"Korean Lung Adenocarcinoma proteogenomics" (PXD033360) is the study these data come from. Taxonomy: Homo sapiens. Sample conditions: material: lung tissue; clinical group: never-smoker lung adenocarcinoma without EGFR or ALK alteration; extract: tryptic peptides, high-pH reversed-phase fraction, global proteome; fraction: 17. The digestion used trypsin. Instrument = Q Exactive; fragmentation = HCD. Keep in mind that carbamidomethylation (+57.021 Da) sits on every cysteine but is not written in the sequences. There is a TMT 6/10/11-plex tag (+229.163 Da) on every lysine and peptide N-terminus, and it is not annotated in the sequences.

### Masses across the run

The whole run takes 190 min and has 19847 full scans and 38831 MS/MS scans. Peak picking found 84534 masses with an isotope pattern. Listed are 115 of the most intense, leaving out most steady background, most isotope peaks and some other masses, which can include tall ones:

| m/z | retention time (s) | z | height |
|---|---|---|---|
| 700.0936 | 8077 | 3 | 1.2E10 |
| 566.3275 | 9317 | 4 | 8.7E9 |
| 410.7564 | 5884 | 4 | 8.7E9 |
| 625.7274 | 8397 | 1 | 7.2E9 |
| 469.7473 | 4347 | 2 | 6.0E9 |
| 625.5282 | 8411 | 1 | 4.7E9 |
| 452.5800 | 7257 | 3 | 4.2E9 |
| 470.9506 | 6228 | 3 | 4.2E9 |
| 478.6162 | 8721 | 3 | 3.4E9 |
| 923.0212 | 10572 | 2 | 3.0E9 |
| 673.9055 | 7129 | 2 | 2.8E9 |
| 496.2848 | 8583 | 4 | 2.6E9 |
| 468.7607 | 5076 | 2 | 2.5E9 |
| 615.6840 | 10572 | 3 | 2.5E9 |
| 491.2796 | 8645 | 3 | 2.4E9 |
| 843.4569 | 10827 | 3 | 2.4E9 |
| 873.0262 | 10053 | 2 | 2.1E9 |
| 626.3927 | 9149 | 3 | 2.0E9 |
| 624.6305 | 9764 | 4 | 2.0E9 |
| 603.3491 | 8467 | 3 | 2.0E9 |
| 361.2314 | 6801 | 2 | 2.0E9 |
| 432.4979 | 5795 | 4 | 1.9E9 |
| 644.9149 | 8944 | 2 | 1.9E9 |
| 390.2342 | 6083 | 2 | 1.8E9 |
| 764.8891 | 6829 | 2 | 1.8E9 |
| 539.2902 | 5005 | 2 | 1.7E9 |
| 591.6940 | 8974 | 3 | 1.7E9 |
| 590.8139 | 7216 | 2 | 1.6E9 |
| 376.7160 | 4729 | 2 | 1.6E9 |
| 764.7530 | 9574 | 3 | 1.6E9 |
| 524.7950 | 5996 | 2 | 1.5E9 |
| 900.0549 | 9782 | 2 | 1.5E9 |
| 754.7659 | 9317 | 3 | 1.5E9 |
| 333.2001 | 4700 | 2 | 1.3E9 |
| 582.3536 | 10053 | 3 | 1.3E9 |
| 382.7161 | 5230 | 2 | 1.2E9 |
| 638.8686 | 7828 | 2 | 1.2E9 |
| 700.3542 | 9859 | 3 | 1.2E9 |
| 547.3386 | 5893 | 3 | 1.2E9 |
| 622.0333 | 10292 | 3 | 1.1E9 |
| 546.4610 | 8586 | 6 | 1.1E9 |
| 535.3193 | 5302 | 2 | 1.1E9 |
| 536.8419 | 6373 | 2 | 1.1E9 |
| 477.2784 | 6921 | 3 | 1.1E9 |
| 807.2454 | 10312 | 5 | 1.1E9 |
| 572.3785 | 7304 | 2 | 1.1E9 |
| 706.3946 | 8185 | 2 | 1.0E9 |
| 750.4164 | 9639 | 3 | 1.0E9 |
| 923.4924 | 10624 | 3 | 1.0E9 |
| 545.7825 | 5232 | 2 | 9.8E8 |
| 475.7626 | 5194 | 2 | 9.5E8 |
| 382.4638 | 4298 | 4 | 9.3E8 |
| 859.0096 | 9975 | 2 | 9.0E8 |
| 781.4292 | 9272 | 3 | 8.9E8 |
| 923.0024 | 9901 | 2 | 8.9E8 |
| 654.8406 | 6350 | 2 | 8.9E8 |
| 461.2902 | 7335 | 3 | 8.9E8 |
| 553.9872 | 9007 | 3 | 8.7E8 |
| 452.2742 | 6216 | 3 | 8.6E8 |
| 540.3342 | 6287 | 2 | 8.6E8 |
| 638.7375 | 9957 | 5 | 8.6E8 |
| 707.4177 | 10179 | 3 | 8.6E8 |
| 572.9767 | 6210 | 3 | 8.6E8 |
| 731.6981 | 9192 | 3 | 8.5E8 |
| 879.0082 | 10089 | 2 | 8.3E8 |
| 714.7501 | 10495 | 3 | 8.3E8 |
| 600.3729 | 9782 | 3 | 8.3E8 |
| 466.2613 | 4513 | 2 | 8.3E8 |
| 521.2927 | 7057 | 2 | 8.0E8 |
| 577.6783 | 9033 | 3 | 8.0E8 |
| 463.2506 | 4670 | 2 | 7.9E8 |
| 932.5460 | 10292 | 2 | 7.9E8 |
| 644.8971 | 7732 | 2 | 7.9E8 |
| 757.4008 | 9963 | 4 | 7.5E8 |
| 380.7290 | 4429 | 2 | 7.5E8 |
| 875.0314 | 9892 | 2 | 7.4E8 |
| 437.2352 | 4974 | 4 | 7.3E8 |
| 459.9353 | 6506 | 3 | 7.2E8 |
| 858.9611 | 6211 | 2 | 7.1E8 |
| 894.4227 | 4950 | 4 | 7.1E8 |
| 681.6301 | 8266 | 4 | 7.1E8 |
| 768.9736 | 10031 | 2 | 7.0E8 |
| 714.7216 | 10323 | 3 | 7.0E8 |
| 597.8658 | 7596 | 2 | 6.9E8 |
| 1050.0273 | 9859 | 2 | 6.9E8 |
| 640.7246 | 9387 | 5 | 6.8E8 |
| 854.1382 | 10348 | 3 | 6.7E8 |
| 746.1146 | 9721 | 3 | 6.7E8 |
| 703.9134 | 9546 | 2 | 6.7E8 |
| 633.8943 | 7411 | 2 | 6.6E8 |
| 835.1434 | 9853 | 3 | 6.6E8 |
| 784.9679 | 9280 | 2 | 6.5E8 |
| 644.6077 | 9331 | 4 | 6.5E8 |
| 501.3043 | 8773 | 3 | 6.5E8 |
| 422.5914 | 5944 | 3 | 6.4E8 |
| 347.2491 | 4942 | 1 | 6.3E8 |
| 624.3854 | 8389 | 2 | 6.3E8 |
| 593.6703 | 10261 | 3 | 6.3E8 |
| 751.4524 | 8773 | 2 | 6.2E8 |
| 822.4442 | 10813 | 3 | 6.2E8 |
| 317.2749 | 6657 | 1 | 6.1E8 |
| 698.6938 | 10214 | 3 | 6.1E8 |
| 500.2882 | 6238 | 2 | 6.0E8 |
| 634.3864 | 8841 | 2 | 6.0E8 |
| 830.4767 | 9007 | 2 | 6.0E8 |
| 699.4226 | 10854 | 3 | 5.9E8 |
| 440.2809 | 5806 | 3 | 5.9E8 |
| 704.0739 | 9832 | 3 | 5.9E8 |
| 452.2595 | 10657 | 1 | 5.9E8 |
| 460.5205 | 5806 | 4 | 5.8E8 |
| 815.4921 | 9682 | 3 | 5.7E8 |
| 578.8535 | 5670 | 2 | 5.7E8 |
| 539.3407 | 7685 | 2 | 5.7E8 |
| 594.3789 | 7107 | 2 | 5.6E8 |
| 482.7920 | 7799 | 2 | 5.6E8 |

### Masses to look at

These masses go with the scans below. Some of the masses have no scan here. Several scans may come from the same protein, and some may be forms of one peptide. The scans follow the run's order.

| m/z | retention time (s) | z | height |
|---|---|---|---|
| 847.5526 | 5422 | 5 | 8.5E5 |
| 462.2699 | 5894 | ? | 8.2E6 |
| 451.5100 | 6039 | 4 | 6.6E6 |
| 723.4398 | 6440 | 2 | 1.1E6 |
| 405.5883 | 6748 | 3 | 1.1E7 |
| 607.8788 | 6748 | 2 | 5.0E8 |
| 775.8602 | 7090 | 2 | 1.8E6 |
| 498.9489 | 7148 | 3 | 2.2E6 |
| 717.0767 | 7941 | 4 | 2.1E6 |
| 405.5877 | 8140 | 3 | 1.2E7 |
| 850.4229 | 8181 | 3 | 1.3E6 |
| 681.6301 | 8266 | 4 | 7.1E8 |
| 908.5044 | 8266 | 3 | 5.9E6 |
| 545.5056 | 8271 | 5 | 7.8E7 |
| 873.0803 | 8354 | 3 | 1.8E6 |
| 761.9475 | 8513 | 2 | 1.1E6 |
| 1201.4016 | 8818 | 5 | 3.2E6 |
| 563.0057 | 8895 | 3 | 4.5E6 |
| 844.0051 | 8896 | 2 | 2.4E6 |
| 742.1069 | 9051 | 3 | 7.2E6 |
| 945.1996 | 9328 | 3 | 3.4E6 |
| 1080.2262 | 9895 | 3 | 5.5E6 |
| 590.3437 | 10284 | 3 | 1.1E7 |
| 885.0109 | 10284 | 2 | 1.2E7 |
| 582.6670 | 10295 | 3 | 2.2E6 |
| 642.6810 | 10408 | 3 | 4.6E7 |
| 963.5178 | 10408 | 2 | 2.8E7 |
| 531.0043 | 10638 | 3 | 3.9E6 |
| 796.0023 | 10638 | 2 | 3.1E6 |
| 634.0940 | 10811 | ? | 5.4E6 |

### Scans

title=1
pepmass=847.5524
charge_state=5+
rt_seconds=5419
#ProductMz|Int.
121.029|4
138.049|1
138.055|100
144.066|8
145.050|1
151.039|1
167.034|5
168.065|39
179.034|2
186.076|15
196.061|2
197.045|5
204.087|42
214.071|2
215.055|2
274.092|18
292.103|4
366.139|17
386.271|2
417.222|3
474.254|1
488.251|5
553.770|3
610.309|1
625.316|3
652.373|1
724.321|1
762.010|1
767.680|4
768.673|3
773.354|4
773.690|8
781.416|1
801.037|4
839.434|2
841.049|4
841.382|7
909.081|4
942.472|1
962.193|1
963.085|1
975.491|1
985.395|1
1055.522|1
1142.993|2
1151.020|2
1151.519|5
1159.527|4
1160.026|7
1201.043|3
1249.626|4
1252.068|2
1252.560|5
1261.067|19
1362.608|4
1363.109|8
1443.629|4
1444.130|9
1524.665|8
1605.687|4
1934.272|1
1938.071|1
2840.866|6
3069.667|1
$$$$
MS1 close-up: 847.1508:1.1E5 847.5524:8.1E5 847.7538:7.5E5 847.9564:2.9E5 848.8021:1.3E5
Sequence: RHEEGHMLN[Glycan:HexNAc4Hex5NeuAc1]CTCFGQGR selected as M+2
Probability correct: 90%
Source protein: Fibronectin (FN1, P02751)
Identified fragments:
138.055 → HexNAc fragment
144.066 → HexNAc fragment
168.065 → HexNAc-2H2O
186.076 → HexNAc-H2O
204.087 → HexNAc
274.092 → NeuAc-H2O
292.103 → NeuAc
366.139 → HexHexNAc
386.271 → b1
417.222 → y4
488.251 → b6 2+
553.770 → b7 2+
610.309 → b8 2+
652.373 → b3
724.321 → y6
773.354 → Y0 3+
773.690 → Y0 3+ isotope
781.416 → b4
841.049 → Y1 3+
841.382 → Y1 3+ isotope
975.491 → b6
985.395 → y8
1159.527 → Y0 2+
1160.026 → Y0 2+ isotope
1261.067 → Y1 2+
1362.608 → Y2 2+
1363.109 → Y2 2+ isotope
1443.629 → Y3 2+
1444.130 → Y3 2+ isotope
1524.665 → Y4 2+
1605.687 → Y5 2+

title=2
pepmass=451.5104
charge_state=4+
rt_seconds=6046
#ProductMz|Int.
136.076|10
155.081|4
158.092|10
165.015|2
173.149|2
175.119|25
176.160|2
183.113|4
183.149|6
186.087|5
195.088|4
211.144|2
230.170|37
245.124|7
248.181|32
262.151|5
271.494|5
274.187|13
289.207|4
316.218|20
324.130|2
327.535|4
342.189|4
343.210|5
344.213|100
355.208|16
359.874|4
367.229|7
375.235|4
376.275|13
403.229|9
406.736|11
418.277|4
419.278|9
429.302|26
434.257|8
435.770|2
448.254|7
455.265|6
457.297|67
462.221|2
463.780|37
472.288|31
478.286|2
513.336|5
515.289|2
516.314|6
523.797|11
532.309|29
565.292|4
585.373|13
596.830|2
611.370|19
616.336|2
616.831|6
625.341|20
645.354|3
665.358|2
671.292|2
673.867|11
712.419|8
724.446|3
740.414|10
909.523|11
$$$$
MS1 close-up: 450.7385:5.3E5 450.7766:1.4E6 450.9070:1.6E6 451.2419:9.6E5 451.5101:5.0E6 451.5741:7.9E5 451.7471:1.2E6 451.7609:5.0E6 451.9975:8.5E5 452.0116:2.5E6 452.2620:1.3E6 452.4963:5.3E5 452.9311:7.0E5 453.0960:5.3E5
Sequence: NLPGEHGQRLPISR
Probability correct: 99%
Source protein: Fibronectin (FN1, P02751)
Identified fragments:
155.081 → int PG
158.092 → y1-NH3
175.119 → y1
183.149 → int LP-CO
186.087 → int GQ
195.088 → int HG
211.144 → int LP
230.170 → tag ion
245.124 → y2-NH3
262.151 → y2
316.218 → a1
324.130 → int GEH
342.189 → int GQR
344.213 → b1
355.208 → y9 3+
375.235 → y3
429.302 → a2
455.265 → y4-NH3
457.297 → b2
463.780 → y8 2+
472.288 → y4
523.797 → y9-NH3 2+
532.309 → y9 2+
585.373 → y5
596.830 → y10 2+
611.370 → b4
616.336 → y11-H2O 2+
616.831 → y11-NH3 2+
625.341 → y11 2+
665.358 → y12-NH3 2+
673.867 → y12 2+
712.419 → a5
724.446 → y6-NH3
740.414 → b5
909.523 → y8-NH3

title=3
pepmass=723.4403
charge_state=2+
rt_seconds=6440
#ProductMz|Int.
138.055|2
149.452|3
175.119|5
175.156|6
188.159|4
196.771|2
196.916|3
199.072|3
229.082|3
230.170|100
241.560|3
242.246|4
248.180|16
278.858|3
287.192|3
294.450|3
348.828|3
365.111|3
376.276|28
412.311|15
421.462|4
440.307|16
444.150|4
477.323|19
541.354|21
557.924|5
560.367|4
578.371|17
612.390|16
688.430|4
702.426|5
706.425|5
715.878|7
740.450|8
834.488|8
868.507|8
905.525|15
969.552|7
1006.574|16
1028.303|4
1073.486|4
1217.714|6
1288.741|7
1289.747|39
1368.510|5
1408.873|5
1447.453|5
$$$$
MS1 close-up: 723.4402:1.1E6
Sequence: PLTAQQTTK
Probability correct: 99%
Source protein: Fibronectin (FN1, P02751)
Identified fragments:
230.170 → tag ion
376.276 → y1
412.311 → a2
440.307 → b2
477.323 → y2
541.354 → b3
578.371 → y3
612.390 → b4
706.425 → y4
740.450 → b5
834.488 → y5
868.507 → b6
905.525 → y6
969.552 → b7
1006.574 → y7

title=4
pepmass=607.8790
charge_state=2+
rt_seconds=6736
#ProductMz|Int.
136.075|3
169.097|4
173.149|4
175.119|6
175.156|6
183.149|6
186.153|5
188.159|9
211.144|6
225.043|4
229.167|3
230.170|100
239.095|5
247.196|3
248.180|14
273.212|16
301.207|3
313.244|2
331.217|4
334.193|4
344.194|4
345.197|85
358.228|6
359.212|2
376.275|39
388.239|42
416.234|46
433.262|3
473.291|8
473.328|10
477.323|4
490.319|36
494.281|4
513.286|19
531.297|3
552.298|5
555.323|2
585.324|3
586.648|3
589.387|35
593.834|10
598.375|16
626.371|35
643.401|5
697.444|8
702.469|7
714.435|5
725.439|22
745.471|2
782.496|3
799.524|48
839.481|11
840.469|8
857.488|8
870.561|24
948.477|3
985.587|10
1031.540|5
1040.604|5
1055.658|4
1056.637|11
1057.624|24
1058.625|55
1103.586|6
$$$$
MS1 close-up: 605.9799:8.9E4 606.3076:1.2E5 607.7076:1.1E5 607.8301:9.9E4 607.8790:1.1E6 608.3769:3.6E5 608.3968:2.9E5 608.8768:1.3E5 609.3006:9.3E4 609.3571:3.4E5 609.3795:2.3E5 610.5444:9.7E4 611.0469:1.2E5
Sequence: DAPIVNK
Probability correct: 99%
Source protein: Fibronectin (FN1, P02751)
Identified fragments:
169.097 → int AP
183.149 → int PI-CO
211.144 → int PI
230.170 → tag ion
345.197 → b1
376.275 → y1
388.239 → a2
416.234 → b2
473.291 → y2-NH3
490.319 → y2
513.286 → b3
589.387 → y3
598.375 → a4
626.371 → b4
697.444 → a5
702.469 → y4
725.439 → b5
782.496 → y5-NH3
799.524 → y5
839.481 → b6
870.561 → y6

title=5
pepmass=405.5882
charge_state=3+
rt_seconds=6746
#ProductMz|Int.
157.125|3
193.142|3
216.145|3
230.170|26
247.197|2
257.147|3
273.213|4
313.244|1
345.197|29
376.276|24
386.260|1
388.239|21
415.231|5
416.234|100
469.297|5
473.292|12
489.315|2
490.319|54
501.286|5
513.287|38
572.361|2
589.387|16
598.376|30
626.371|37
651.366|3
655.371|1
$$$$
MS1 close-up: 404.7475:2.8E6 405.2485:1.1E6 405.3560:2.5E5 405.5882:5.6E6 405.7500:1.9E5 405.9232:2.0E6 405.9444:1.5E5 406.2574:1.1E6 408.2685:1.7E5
Same neutral mass as scan 4, in a different charge state and at about the same time. Shared peaks include that scan's b1, b2, b3, b4, y1, y2 and y3.
Sequence: DAPIVNK
Probability correct: 99%
Source protein: Fibronectin (FN1, P02751)
Identified fragments:
230.170 → tag ion
345.197 → b1
376.276 → y1
388.239 → a2
416.234 → b2
473.292 → y2-NH3
490.319 → y2
513.287 → b3
572.361 → y3-NH3
589.387 → y3
598.376 → a4
626.371 → b4

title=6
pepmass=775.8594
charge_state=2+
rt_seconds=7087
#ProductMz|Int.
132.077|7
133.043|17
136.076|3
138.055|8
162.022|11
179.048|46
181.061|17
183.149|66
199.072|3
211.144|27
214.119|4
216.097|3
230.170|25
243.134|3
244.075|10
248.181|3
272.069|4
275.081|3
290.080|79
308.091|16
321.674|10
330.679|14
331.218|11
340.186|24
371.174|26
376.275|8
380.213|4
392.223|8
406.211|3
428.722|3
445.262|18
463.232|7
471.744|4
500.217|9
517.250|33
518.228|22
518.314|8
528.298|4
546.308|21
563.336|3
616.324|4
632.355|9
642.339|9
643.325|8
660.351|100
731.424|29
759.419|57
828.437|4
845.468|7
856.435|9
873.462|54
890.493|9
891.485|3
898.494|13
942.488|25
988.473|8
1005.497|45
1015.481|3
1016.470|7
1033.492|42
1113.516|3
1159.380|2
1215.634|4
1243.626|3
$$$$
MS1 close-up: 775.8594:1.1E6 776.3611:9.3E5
Sequence: TNTNVNCPIEC
Probability correct: 99%
Source protein: Fibronectin (FN1, P02751)
Identified fragments:
133.043 → imm. C(cam)
179.048 → y1
183.149 → int PI-CO
211.144 → int PI
214.119 → int NV
216.097 → int NT
230.170 → tag ion
243.134 → int IE
275.081 → int NC
290.080 → y2-H2O
308.091 → y2
331.218 → b1
340.186 → int PIE
371.174 → int CPI
445.262 → b2
500.217 → y4-H2O
518.228 → y4
518.314 → a3
528.298 → b3-H2O
546.308 → b3
632.355 → a4
642.339 → b4-H2O
643.325 → b4-NH3
660.351 → b4
731.424 → a5
759.419 → b5
845.468 → a6
856.435 → b6-NH3
873.462 → b6
1005.497 → a7
1015.481 → b7-H2O
1016.470 → b7-NH3
1033.492 → b7
1113.516 → b8-NH3
1215.634 → a9
1243.626 → b9

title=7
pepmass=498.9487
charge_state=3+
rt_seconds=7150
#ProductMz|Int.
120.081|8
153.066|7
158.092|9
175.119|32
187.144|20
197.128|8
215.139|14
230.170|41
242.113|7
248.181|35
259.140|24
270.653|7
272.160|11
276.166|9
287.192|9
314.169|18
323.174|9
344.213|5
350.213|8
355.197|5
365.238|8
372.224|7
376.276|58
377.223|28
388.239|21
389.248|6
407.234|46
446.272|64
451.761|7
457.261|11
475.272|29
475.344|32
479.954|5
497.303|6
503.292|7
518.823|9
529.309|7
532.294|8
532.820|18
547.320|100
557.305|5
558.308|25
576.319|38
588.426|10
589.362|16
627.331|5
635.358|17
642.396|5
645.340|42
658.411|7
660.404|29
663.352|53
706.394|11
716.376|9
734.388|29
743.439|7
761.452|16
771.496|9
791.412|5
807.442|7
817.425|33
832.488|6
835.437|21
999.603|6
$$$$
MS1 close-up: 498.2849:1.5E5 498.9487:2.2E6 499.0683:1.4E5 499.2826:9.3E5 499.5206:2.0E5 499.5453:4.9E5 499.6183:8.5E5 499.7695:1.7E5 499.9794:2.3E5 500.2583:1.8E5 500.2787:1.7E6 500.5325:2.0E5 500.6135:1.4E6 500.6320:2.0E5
Sequence: GTSTSATLTGLTR
Probability correct: 99%
Source protein: Fibronectin (FN1, P02751)
Identified fragments:
158.092 → y1-NH3
175.119 → y1
187.144 → int TL-CO
197.128 → int TL-H2O
215.139 → int TL
230.170 → tag ion
259.140 → y2-NH3
272.160 → int LTG
276.166 → y2
287.192 → b1
372.224 → y3-NH3
388.239 → b2
389.248 → y3
446.272 → y4
457.261 → b3-H2O
475.272 → b3
529.309 → y5-H2O
547.320 → y5
558.308 → b4-H2O
576.319 → b4
635.358 → a5
642.396 → y6-H2O
645.340 → b5-H2O
660.404 → y6
663.352 → b5
706.394 → a6
716.376 → b6-H2O
734.388 → b6
743.439 → y7-H2O
761.452 → y7
807.442 → a7
817.425 → b7-H2O
832.488 → y8
835.437 → b7

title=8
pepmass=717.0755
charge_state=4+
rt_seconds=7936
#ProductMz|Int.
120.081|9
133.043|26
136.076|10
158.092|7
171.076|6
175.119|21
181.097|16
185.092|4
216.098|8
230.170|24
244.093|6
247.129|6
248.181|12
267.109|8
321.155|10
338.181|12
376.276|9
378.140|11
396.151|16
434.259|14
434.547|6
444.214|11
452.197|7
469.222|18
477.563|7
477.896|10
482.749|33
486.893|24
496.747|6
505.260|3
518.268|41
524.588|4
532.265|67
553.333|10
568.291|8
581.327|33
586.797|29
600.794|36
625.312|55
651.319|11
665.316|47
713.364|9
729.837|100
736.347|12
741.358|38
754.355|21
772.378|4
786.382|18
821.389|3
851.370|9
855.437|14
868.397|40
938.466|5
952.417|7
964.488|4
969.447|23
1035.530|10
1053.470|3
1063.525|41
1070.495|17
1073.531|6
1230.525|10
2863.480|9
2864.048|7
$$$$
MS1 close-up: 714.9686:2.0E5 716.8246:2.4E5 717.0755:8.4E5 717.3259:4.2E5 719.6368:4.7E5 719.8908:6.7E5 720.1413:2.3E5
Sequence: FGFCPM[Oxidation]AAHEEICTTNEGVMYR
Probability correct: 99%
Source protein: Fibronectin (FN1, P02751)
Identified fragments:
120.081 → imm. F
133.043 → imm. C(cam)
136.076 → imm. Y
158.092 → y1-NH3
175.119 → y1
230.170 → tag ion
321.155 → y2-NH3
338.181 → y2
378.140 → int HEE-H2O
396.151 → int HEE
434.259 → b2
452.197 → y3-NH3
469.222 → y3
553.333 → a3
568.291 → y4
581.327 → b3
625.312 → y5
713.364 → a4
736.347 → y6-H2O
741.358 → b4
754.355 → y6
851.370 → y7-NH3
868.397 → y7
952.417 → y8-NH3
969.447 → y8
1053.470 → y9-NH3
1063.525 → b8-CH4SO
1070.495 → y9
1230.525 → y10

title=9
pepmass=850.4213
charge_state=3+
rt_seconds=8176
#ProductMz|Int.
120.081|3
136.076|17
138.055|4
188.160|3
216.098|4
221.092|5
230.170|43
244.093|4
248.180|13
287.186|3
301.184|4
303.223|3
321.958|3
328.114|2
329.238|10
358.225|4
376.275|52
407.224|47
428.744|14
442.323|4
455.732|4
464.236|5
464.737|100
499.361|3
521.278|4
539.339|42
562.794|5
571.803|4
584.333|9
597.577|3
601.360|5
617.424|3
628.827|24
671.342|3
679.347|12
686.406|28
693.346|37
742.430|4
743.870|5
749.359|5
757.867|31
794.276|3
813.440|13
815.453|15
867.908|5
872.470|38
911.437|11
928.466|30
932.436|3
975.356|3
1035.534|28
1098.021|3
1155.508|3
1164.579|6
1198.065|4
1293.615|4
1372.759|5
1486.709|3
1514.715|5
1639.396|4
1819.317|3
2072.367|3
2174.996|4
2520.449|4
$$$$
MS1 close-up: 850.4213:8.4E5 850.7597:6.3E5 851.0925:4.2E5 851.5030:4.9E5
Sequence: TRNPDDITNEEYGEFYK
Probability correct: 99%
Source protein: Heat shock protein HSP 90-alpha (HSP90AA1, P07900)
Identified fragments:
120.081 → imm. F
136.076 → imm. Y
216.098 → int TN
221.092 → int YG
230.170 → tag ion
244.093 → int NE
301.184 → b3 2+
303.223 → a1
328.114 → int PDD
376.275 → y1
407.224 → b5 2+
455.732 → b6-H2O 2+
464.737 → b6 2+
521.278 → b7 2+
539.339 → y2
562.794 → b8-H2O 2+
571.803 → b8 2+
584.333 → b3-NH3
601.360 → b3
628.827 → b9 2+
686.406 → y3
693.346 → b10 2+
749.359 → b11-NH3 2+
757.867 → b11 2+
813.440 → b5
815.453 → y4
867.908 → b13 2+
872.470 → y5
911.437 → b6-NH3
928.466 → b6
932.436 → b14 2+
1035.534 → y6
1164.579 → y7
1293.615 → y8
1514.715 → b11

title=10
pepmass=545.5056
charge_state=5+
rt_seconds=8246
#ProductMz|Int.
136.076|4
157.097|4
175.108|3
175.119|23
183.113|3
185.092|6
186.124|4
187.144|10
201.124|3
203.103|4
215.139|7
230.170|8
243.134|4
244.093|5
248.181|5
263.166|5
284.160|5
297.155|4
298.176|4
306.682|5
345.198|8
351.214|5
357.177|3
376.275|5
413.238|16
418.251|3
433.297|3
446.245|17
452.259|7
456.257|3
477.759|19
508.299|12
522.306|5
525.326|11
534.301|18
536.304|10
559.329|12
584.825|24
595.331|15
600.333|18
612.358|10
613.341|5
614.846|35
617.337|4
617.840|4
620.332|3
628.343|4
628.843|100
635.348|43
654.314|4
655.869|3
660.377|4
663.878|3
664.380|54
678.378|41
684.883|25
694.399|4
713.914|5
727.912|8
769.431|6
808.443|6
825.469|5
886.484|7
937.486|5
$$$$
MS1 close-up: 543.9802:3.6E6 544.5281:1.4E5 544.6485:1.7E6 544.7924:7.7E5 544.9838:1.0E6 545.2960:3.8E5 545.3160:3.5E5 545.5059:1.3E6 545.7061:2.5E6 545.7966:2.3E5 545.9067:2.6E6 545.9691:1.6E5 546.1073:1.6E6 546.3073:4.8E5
Sequence: DTLTSRPAQGVVTTLENVSPPRR
Probability correct: 99%
Source protein: Fibronectin (FN1, P02751)
Identified fragments:
157.097 → int GV
175.108 → int TT-CO
175.119 → y1
183.113 → int VT-H2O
185.092 → int SP
187.144 → int TL-CO
201.124 → int VT
203.103 → int TT
215.139 → int TL
230.170 → tag ion
243.134 → int LE
244.093 → int EN
263.166 → y4 2+
284.160 → int VSP
297.155 → int PAQ
306.682 → y5 2+
345.198 → b1
351.214 → int PPR
357.177 → int LEN
413.238 → y7 2+
418.251 → a2
446.245 → b2
452.259 → b6 2+
477.759 → y8 2+
508.299 → y4-NH3
525.326 → y4
534.301 → y9 2+
536.304 → b8 2+
559.329 → b3
584.825 → y10 2+
595.331 → y5-NH3
600.333 → b9 2+
612.358 → y5
620.332 → b10-NH3 2+
628.843 → b10 2+
635.348 → y11 2+
660.377 → b4
678.378 → b11 2+
684.883 → y12 2+
694.399 → y6-NH3
727.912 → b12 2+
769.431 → b13-H2O 2+
808.443 → y7-NH3
825.469 → y7
886.484 → b6-NH3
937.486 → y8-NH3

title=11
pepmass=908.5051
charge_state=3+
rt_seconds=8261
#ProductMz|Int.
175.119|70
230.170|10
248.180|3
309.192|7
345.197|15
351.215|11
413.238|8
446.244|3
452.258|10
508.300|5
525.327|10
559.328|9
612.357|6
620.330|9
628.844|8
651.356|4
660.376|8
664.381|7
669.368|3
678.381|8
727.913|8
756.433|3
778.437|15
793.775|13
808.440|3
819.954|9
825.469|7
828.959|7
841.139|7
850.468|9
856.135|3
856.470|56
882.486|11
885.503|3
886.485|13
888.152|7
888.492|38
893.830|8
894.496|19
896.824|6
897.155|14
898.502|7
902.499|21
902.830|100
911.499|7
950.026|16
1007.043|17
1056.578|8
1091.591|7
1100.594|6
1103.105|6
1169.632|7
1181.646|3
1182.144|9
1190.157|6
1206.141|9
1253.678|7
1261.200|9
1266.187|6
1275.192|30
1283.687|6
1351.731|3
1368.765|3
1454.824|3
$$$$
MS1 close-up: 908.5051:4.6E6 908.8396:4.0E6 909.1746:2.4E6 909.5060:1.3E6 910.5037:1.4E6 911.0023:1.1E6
The same neutral mass as scan 10, at another charge and at about the same time. The peaks in common include that scan's b10 2+, b11 2+, b12 2+, y1, y4, y5, y7 and y7 2+.
Sequence: DTLTSRPAQGVVTTLENVSPPRR
Probability correct: 99%
Source protein: Fibronectin (FN1, P02751)
Identified fragments:
175.119 → y1
230.170 → tag ion
345.197 → b1
351.215 → int PPR
413.238 → y7 2+
446.244 → b2
452.258 → b6 2+
508.300 → y4-NH3
525.327 → y4
559.328 → b3
612.357 → y5
620.330 → b10-NH3 2+
628.844 → b10 2+
660.376 → b4
669.368 → b11-H2O 2+
678.381 → b11 2+
727.913 → b12 2+
778.437 → b13 2+
793.775 → y22 3+
808.440 → y7-NH3
819.954 → b14-H2O 2+
825.469 → y7
828.959 → b14 2+
885.503 → b15 2+
886.485 → b6-NH3
902.499 → p-H2O 3+
902.830 → p-NH3 3+
950.026 → b16 2+
1007.043 → b17 2+
1056.578 → b18 2+
1091.591 → b19-NH3 2+
1181.646 → b9-H2O
1190.157 → y22 2+
1266.187 → b22-H2O 2+
1275.192 → b22 2+
1351.731 → y12-NH3
1368.765 → y12
1454.824 → b12

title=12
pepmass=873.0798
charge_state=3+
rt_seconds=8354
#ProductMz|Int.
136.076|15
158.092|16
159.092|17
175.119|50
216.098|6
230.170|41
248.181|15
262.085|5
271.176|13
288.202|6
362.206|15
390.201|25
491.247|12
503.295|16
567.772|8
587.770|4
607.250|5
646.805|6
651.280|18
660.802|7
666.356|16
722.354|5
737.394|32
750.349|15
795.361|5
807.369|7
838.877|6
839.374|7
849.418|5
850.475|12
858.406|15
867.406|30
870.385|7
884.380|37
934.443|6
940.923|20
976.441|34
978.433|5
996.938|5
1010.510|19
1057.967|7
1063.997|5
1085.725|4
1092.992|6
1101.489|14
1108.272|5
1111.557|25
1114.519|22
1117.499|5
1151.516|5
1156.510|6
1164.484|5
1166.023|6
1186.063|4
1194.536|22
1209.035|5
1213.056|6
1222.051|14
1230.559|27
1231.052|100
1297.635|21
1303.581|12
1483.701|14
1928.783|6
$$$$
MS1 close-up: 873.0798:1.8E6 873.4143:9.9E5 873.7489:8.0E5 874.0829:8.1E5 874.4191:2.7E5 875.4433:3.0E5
Sequence: CTCVGNGRGEWTCIAYSQLR
Probability correct: 99%
Source protein: Fibronectin (FN1, P02751)
Identified fragments:
136.076 → imm. Y
158.092 → y1-NH3
159.092 → imm. W
175.119 → y1
216.098 → int SQ
230.170 → tag ion
262.085 → int TC
271.176 → y2-NH3
288.202 → y2
362.206 → a1
390.201 → b1
491.247 → b2
503.295 → y4
567.772 → b8 2+
587.770 → b9-NH3 2+
651.280 → b3
660.802 → b10 2+
666.356 → y5
722.354 → a4
737.394 → y6
750.349 → b4
795.361 → b12-H2O 2+
807.369 → b5
850.475 → y7
867.406 → p-NH3 3+
884.380 → b13 2+
934.443 → y16 2+
940.923 → b14 2+
976.441 → b15 2+
978.433 → b7
1010.510 → y8
1057.967 → b16 2+
1063.997 → y18 2+
1101.489 → b17 2+
1111.557 → y9
1114.519 → y19 2+
1117.499 → b8-NH3
1156.510 → b18-H2O 2+
1213.056 → b19-H2O 2+
1222.051 → b19 2+
1297.635 → y10
1303.581 → b10-NH3
1483.701 → y12

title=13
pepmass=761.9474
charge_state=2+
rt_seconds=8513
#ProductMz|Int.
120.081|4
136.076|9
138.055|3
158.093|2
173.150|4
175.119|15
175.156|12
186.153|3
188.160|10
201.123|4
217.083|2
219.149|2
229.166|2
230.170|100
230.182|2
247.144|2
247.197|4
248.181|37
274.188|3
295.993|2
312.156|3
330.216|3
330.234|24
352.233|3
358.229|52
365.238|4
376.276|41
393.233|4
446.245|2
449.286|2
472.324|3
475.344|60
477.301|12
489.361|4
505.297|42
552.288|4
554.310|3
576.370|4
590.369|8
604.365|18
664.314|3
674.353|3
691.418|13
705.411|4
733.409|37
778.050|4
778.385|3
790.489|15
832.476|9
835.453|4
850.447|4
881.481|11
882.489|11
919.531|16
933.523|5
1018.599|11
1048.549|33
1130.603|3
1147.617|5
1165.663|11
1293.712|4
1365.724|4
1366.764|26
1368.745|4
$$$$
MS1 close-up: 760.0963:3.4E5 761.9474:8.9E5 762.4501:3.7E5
Sequence: QFVEVTDVK
Probability correct: 99%
Source protein: Fibronectin (FN1, P02751)
Identified fragments:
120.081 → imm. F
201.123 → int VT
217.083 → int TD
219.149 → int FV-CO
230.170 → tag ion
247.144 → int FV
330.234 → a1
358.229 → b1
376.276 → y1
475.344 → y2
477.301 → a2
505.297 → b2
576.370 → a3
590.369 → y3
604.365 → b3
691.418 → y4
705.411 → a4
733.409 → b4
790.489 → y5
832.476 → b5
919.531 → y6
933.523 → b6
1018.599 → y7
1048.549 → b7
1130.603 → b8-NH3
1147.617 → b8
1165.663 → y8

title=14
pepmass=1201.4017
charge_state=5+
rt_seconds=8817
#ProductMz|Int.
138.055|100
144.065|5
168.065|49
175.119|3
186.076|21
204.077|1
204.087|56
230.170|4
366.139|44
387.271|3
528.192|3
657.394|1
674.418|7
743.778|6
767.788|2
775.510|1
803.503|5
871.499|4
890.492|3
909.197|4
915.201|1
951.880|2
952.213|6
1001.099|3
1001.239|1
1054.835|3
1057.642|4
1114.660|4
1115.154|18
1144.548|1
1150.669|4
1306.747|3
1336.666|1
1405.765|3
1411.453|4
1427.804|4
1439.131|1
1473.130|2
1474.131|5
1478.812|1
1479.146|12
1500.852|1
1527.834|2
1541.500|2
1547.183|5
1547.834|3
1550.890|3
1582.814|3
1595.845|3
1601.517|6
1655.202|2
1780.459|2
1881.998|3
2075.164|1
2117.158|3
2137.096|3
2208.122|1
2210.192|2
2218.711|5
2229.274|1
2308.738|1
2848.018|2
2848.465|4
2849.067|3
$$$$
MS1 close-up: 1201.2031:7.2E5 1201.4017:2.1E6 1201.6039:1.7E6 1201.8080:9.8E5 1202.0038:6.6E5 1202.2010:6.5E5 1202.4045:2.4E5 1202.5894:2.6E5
Sequence: ESKPLTAQQTTKLDAPTNLQFVN[Glycan:HexNAc4Hex5Fuc1]ETDSTVLVR selected as M+2
Probability correct: 90%
Source protein: Fibronectin (FN1, P02751)
Identified fragments:
138.055 → HexNAc fragment
144.065 → HexNAc fragment
168.065 → HexNAc-2H2O
175.119 → y1
186.076 → HexNAc-H2O
204.087 → HexNAc
230.170 → tag ion
366.139 → HexHexNAc
387.271 → y3
528.192 → Hex2HexNAc
657.394 → b8 2+
674.418 → y6
743.778 → b14 3+
775.510 → a3
803.503 → b3
871.499 → b18 3+
890.492 → y8
909.197 → b19 3+
951.880 → b20 3+
952.213 → b20 3+ isotope
1001.099 → b12 2+
1057.642 → b13 2+
1115.154 → b14 2+
1150.669 → b15 2+
1306.747 → b18 2+
1411.453 → Y0 3+
1479.146 → Y1 3+
1500.852 → b21 2+
1527.834 → Y1+Fuc 3+

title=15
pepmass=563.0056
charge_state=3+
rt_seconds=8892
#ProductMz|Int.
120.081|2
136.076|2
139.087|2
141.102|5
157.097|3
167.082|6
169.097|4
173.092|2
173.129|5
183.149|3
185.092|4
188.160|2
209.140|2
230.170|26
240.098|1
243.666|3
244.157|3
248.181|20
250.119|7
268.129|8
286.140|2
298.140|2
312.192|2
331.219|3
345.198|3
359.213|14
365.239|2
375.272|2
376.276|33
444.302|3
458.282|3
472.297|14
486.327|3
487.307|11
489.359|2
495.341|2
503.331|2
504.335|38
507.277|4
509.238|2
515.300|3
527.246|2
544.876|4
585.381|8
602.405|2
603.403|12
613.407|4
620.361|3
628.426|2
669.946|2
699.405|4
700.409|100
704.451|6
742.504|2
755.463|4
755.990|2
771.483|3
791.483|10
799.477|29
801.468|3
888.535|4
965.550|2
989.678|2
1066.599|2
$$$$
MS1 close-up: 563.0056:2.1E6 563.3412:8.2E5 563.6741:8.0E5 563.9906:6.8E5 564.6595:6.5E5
Sequence: EILDVPSTVQK
Probability correct: 99%
Source protein: Fibronectin (FN1, P02751)
Identified fragments:
157.097 → int PS-CO
167.082 → int PS-H2O
185.092 → int PS
230.170 → tag ion
244.157 → y2-NH3 2+
268.129 → int PST-H2O
286.140 → int PST
331.219 → a1
359.213 → b1
376.276 → y1
444.302 → a2
472.297 → b2
486.327 → y2-H2O
487.307 → y2-NH3
504.335 → y2
585.381 → b3
603.403 → y3
700.409 → b4
704.451 → y4
771.483 → a5
791.483 → y5
799.477 → b5
888.535 → y6
965.550 → b7-H2O
1066.599 → b8-H2O

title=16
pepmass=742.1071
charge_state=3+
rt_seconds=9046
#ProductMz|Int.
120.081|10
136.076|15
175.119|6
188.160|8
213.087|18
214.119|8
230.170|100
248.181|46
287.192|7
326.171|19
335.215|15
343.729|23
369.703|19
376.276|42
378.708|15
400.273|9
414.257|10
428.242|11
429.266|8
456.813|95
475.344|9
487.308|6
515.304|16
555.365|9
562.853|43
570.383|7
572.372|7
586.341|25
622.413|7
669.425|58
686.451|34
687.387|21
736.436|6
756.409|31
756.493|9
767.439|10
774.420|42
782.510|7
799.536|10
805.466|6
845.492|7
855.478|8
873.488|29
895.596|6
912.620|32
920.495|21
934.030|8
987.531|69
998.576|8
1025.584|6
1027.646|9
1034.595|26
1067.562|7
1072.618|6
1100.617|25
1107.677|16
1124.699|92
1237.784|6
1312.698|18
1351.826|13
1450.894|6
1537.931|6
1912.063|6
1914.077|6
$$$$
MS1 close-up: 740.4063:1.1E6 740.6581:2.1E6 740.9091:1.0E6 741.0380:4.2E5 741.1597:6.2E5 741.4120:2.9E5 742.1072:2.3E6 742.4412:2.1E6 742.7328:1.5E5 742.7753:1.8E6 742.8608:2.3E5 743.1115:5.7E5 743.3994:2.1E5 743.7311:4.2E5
Sequence: PSTATSVNIPDLLPGRK
Probability correct: 99%
Source protein: Fibronectin (FN1, P02751)
Identified fragments:
213.087 → int PD
214.119 → int VN
230.170 → tag ion
326.171 → int IPD
335.215 → y4-NH3 2+
343.729 → y4 2+
376.276 → y1
400.273 → y5 2+
414.257 → b2
456.813 → y6 2+
487.308 → a3
515.304 → b3
562.853 → y8 2+
572.372 → y3-NH3
586.341 → b4
669.425 → y4-NH3
686.451 → y4
687.387 → b5
736.436 → p-NH3 3+
756.409 → b6-H2O
774.420 → b6
782.510 → y5-NH3
799.536 → y5
845.492 → a7
855.478 → b7-H2O
873.488 → b7
895.596 → y6-NH3
912.620 → y6
987.531 → b8
1027.646 → y7
1072.618 → a9
1100.617 → b9
1107.677 → y8-NH3
1124.699 → y8
1237.784 → y9
1312.698 → b11
1351.826 → y10
1450.894 → y11
1537.931 → y12

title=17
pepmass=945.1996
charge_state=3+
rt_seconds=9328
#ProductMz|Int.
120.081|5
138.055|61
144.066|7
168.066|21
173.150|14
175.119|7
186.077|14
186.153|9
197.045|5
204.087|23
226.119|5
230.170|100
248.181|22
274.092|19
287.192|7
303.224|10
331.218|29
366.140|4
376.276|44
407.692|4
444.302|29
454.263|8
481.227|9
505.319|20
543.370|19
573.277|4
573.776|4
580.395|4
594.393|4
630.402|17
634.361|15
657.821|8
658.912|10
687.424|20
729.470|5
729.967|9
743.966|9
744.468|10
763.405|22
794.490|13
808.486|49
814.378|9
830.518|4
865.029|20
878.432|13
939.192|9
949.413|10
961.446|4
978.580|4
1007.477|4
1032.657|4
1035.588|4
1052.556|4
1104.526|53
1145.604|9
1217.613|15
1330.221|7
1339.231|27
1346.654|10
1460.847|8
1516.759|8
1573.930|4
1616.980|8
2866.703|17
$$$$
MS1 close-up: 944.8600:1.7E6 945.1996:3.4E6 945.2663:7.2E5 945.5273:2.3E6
Sequence: TLVSVTKEGLELPEDEEEK selected as M+1
Probability correct: 99%
Source protein: Heat shock protein HSP 90-alpha (HSP90AA1, P07900)
Identified fragments:
230.170 → tag ion
303.224 → a1
331.218 → b1
376.276 → y1
444.302 → b2
505.319 → y2
543.370 → b3
594.393 → b7 2+
630.402 → b4
634.361 → y3
658.912 → b8 2+
687.424 → b9 2+
729.470 → b5
743.966 → b10 2+
744.468 → b10 2+ isotope
763.405 → y4
808.486 → b11 2+
830.518 → b6
865.029 → b12 2+
878.432 → y5
939.192 → p-NH3 3+
1007.477 → y6
1035.588 → b15 2+
1052.556 → y14 2+
1104.526 → y7
1145.604 → y16 2+
1217.613 → y8
1346.654 → y9
1516.759 → y11

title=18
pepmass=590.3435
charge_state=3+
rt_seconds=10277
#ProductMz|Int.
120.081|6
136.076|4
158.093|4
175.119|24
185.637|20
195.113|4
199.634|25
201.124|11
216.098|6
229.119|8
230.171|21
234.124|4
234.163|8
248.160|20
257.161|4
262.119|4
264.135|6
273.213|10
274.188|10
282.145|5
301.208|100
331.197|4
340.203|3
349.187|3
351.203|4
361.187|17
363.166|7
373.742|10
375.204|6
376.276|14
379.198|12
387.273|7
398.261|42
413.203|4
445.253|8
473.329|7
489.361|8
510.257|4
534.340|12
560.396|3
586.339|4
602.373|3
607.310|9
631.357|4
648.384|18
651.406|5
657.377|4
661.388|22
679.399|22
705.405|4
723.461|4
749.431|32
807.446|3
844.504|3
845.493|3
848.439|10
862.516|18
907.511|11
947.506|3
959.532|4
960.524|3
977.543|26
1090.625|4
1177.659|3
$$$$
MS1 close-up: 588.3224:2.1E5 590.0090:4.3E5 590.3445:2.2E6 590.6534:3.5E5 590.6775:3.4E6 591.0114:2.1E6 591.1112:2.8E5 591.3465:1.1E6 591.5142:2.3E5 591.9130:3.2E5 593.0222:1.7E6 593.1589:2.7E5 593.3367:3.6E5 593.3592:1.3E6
Sequence: APPPSIDLTNFLVR
Probability correct: 99%
Source protein: Fibronectin (FN1, P02751)
Identified fragments:
120.081 → imm. F
158.093 → y1-NH3
175.119 → y1
195.113 → int PP
201.124 → int SI
216.098 → int TN
229.119 → int ID
230.171 → tag ion
234.124 → int NF-CO
257.161 → y2-NH3
262.119 → int NF
264.135 → int PPS-H2O
273.213 → a1
274.188 → y2
282.145 → int PPS
301.208 → b1
363.166 → int TNF
375.204 → int NFL
379.198 → int PPPS
387.273 → y3
398.261 → b2
413.203 → int PSID
510.257 → int PPSID
534.340 → y4
607.310 → int PPPSID
631.357 → y5-NH3
648.384 → y5
651.406 → a5
661.388 → b5-H2O
679.399 → b5
749.431 → y6
844.504 → y7-H2O
845.493 → y7-NH3
862.516 → y7
907.511 → b7
959.532 → y8-H2O
960.524 → y8-NH3
977.543 → y8
1090.625 → y9
1177.659 → y10

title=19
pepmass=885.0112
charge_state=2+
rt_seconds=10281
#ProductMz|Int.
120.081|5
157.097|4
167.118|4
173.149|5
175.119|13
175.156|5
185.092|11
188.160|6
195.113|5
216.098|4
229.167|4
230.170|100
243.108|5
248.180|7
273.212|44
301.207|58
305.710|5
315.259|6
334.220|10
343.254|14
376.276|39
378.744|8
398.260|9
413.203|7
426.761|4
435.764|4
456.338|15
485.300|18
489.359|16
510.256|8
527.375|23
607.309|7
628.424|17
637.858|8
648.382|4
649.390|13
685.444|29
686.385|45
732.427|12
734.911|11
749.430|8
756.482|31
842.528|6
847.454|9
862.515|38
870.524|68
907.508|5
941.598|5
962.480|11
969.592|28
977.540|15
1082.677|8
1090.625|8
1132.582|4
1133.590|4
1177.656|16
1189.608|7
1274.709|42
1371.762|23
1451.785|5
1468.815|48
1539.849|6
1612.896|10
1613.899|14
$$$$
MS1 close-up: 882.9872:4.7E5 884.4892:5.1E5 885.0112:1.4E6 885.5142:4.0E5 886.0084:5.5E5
Same neutral mass as scan 18, in a different charge state and at about the same time. Shared peaks include scan 18's b7, y1, y5, y6, y7, y8, y9 and y10.
Sequence: APPPSIDLTNFLVR
Probability correct: 99%
Source protein: Fibronectin (FN1, P02751)
Identified fragments:
120.081 → imm. F
175.119 → y1
230.170 → tag ion
273.212 → a1
301.207 → b1
398.260 → b2
413.203 → int PSID
510.256 → int PPSID
607.309 → int PPPSID
637.858 → y11 2+
648.382 → y5
686.385 → y12 2+
734.911 → y13 2+
749.430 → y6
862.515 → y7
907.508 → b7
977.540 → y8
1090.625 → y9
1177.656 → y10
1274.709 → y11
1371.762 → y12
1451.785 → y13-NH3
1468.815 → y13

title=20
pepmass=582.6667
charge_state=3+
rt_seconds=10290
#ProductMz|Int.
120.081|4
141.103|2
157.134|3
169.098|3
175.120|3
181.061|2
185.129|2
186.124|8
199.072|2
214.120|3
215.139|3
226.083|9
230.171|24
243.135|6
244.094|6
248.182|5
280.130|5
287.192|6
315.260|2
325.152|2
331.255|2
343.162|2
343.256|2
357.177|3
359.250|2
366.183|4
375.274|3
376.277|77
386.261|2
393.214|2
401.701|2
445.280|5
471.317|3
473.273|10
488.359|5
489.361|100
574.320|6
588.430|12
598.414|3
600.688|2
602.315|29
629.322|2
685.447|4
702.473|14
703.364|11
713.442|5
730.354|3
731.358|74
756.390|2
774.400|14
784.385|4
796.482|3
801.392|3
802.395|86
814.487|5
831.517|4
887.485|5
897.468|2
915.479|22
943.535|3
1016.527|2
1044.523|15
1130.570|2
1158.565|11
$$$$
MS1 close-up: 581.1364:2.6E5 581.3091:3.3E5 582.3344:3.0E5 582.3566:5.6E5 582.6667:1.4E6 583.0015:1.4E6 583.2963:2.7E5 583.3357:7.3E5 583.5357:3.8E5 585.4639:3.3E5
Sequence: GWEEALENVIK
Probability correct: 99%
Source protein: HEAT repeat-containing protein 1 (HEATR1, Q9H583)
Identified fragments:
157.134 → int AL-CO
185.129 → int AL
186.124 → int NV-CO
214.120 → int NV
215.139 → int LE-CO
226.083 → int EN-H2O
230.171 → tag ion
243.135 → int LE
244.094 → int EN
287.192 → b1
325.152 → int ENV-H2O
343.162 → int ENV
357.177 → int LEN
359.250 → y1-NH3
376.277 → y1
445.280 → a2
473.273 → b2
489.361 → y2
574.320 → a3
588.430 → y3
602.315 → b3
685.447 → y4-NH3
702.473 → y4
703.364 → a4
731.358 → b4
774.400 → a5
784.385 → b5-H2O
802.395 → b5
814.487 → y5-NH3
831.517 → y5
887.485 → a6
897.468 → b6-H2O
915.479 → b6
1016.527 → a7
1044.523 → b7
1130.570 → a8
1158.565 → b8

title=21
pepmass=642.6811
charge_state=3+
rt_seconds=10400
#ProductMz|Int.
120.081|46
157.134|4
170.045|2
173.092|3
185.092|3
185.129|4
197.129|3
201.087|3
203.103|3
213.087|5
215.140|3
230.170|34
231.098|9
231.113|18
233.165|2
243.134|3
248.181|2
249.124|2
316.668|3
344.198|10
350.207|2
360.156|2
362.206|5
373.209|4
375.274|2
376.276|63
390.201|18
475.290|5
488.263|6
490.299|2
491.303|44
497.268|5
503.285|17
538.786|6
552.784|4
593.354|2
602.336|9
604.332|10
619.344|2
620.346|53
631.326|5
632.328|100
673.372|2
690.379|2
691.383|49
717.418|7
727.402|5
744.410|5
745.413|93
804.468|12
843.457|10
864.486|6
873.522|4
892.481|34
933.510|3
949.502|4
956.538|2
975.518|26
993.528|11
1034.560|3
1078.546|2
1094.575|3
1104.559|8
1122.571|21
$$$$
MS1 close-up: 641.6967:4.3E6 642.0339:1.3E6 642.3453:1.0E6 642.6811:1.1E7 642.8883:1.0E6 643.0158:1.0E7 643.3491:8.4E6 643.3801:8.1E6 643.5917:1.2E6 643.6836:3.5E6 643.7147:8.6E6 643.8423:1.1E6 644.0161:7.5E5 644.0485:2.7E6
Sequence: CLELFTELAEDK
Probability correct: 99%
Source protein: Heat shock protein HSP 90-alpha (HSP90AA1, P07900)
Identified fragments:
120.081 → imm. F
157.134 → int LA-CO
173.092 → int AE-CO
185.129 → int LA
201.087 → int AE
203.103 → int TE-CO
213.087 → int TE-H2O
215.140 → int LE-CO
230.170 → tag ion
231.098 → int TE
231.113 → int FT-H2O
243.134 → int LE
249.124 → int FT
362.206 → a1
376.276 → y1
390.201 → b1
475.290 → a2
491.303 → y2
503.285 → b2
602.336 → y3-H2O
604.332 → a3
620.346 → y3
632.328 → b3
673.372 → y4-H2O
691.383 → y4
717.418 → a4
727.402 → b4-H2O
745.413 → b4
804.468 → y5
864.486 → a5
892.481 → b5
933.510 → y6
975.518 → b6-H2O
993.528 → b6
1034.560 → y7
1094.575 → a7
1104.559 → b7-H2O
1122.571 → b7

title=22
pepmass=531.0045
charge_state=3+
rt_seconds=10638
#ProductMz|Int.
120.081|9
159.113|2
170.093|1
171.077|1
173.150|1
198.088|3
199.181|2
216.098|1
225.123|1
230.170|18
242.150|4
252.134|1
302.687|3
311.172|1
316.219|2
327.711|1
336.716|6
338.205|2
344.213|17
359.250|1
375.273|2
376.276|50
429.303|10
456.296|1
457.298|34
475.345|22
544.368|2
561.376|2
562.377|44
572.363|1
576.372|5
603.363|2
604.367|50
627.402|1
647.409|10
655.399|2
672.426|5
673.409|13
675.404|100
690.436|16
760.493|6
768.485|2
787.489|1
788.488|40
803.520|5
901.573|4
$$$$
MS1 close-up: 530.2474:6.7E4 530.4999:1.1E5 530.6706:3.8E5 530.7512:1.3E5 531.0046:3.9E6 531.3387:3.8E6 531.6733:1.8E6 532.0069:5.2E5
Sequence: NIFAILQSVK
Probability correct: 99%
Source protein: Parafibromin (CDC73, Q6P1J9)
Identified fragments:
120.081 → imm. F
198.088 → int QS-H2O
216.098 → int QS
230.170 → tag ion
242.150 → int LQ
316.219 → a1
336.716 → y4-H2O 2+
344.213 → b1
359.250 → y1-NH3
376.276 → y1
429.303 → a2
457.298 → b2
475.345 → y2
544.368 → y3-H2O
562.377 → y3
576.372 → a3
604.367 → b3
647.409 → a4
672.426 → y4-H2O
673.409 → y4-NH3
675.404 → b4
690.436 → y4
760.493 → a5
788.488 → b5
803.520 → y5
901.573 → b6

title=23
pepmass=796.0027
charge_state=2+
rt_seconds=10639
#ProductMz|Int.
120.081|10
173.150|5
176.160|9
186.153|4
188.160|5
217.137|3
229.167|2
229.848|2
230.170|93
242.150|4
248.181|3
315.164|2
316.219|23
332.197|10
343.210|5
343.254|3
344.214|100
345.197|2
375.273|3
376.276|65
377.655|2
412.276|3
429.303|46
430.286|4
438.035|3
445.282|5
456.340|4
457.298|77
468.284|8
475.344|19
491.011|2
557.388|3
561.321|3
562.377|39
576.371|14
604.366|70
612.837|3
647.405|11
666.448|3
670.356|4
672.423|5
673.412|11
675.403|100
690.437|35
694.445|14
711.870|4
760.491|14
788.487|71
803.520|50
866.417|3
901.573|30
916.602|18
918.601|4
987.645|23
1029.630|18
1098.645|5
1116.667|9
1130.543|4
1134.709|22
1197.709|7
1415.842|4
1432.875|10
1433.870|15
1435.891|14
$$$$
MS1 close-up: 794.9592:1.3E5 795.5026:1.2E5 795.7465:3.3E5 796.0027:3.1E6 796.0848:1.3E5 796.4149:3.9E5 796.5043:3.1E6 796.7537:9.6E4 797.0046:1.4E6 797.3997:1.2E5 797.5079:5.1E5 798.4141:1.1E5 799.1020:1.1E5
The same neutral mass as scan 22, at another charge and at about the same time. Shared peaks include that scan's b4, b5, b6, y1, y2, y3, y4 and y5.
Sequence: NIFAILQSVK
Probability correct: 99%
Source protein: Parafibromin (CDC73, Q6P1J9)
Identified fragments:
120.081 → imm. F
230.170 → tag ion
242.150 → int LQ
315.164 → int QSV
316.219 → a1
332.197 → int IFA
344.214 → b1
376.276 → y1
429.303 → a2
445.282 → int IFAI
457.298 → b2
475.344 → y2
562.377 → y3
576.371 → a3
604.366 → b3
647.405 → a4
672.423 → y4-H2O
673.412 → y4-NH3
675.403 → b4
690.437 → y4
760.491 → a5
788.487 → b5
803.520 → y5
901.573 → b6
916.602 → y6
987.645 → y7
1029.630 → b7
1098.645 → b8-H2O
1116.667 → b8
1134.709 → y8

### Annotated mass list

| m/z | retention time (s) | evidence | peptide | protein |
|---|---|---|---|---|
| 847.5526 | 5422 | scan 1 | RHEEGHMLN[Glycan:HexNAc4Hex5NeuAc1]CTCFGQGR selected as M+2 | FN1 |
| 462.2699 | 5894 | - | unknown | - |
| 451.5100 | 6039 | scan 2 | NLPGEHGQRLPISR | FN1 |
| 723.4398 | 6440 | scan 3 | PLTAQQTTK | FN1 |
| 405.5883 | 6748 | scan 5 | DAPIVNK | FN1 |
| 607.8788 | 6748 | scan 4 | DAPIVNK | FN1 |
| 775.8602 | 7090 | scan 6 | TNTNVNCPIEC | FN1 |
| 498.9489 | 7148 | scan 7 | GTSTSATLTGLTR | FN1 |
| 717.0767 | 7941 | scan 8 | FGFCPM[Oxidation]AAHEEICTTNEGVMYR | FN1 |
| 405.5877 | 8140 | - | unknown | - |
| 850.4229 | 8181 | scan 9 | TRNPDDITNEEYGEFYK | HSP90AA1 |
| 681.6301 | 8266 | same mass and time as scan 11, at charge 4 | DTLTSRPAQGVVTTLENVSPPRR | FN1 |
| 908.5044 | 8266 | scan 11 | DTLTSRPAQGVVTTLENVSPPRR | FN1 |
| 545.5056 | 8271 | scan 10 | DTLTSRPAQGVVTTLENVSPPRR | FN1 |
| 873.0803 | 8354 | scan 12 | CTCVGNGRGEWTCIAYSQLR | FN1 |
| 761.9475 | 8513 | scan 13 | QFVEVTDVK | FN1 |
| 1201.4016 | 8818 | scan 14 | ESKPLTAQQTTKLDAPTNLQFVN[Glycan:HexNAc4Hex5Fuc1]ETDSTVLVR selected as M+2 | FN1 |
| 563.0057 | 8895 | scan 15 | EILDVPSTVQK | FN1 |
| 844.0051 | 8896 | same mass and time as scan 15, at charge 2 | EILDVPSTVQK | FN1 |
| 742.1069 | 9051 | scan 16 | PSTATSVNIPDLLPGRK | FN1 |
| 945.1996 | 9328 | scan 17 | TLVSVTKEGLELPEDEEEK selected as M+1 | HSP90AA1 |
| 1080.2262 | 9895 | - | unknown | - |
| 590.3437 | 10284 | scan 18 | APPPSIDLTNFLVR | FN1 |
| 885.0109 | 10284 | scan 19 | APPPSIDLTNFLVR | FN1 |
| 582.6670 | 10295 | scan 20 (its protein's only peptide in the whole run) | GWEEALENVIK | HEATR1 (rests on one peptide) |
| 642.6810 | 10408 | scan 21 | CLELFTELAEDK | HSP90AA1 |
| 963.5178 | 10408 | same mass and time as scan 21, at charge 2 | CLELFTELAEDK | HSP90AA1 |
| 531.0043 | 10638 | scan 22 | NIFAILQSVK | CDC73 |
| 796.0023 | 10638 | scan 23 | NIFAILQSVK | CDC73 |
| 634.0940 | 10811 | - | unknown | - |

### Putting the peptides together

- Scans 1, 2, 3, 4, 5, 6, 7, 8, 10, 11, 12, 13, 14, 15, 16, 18 and 19: 14 peptides of Fibronectin (FN1, P02751). These scans cover residues 458-479, 496-515, 534-550, 769-785, 914-922, 945-958, 985-1016, 1163-1169, 1379-1392, 1888-1910, 2100-2110, 2243-2255 and 2452-2462 of its 2477 residues.
- Scans 9, 17 and 21: 3 peptides of Heat shock protein HSP 90-alpha (HSP90AA1, P07900). These scans cover residues 298-314, 420-431 and 540-558 of its 732 residues.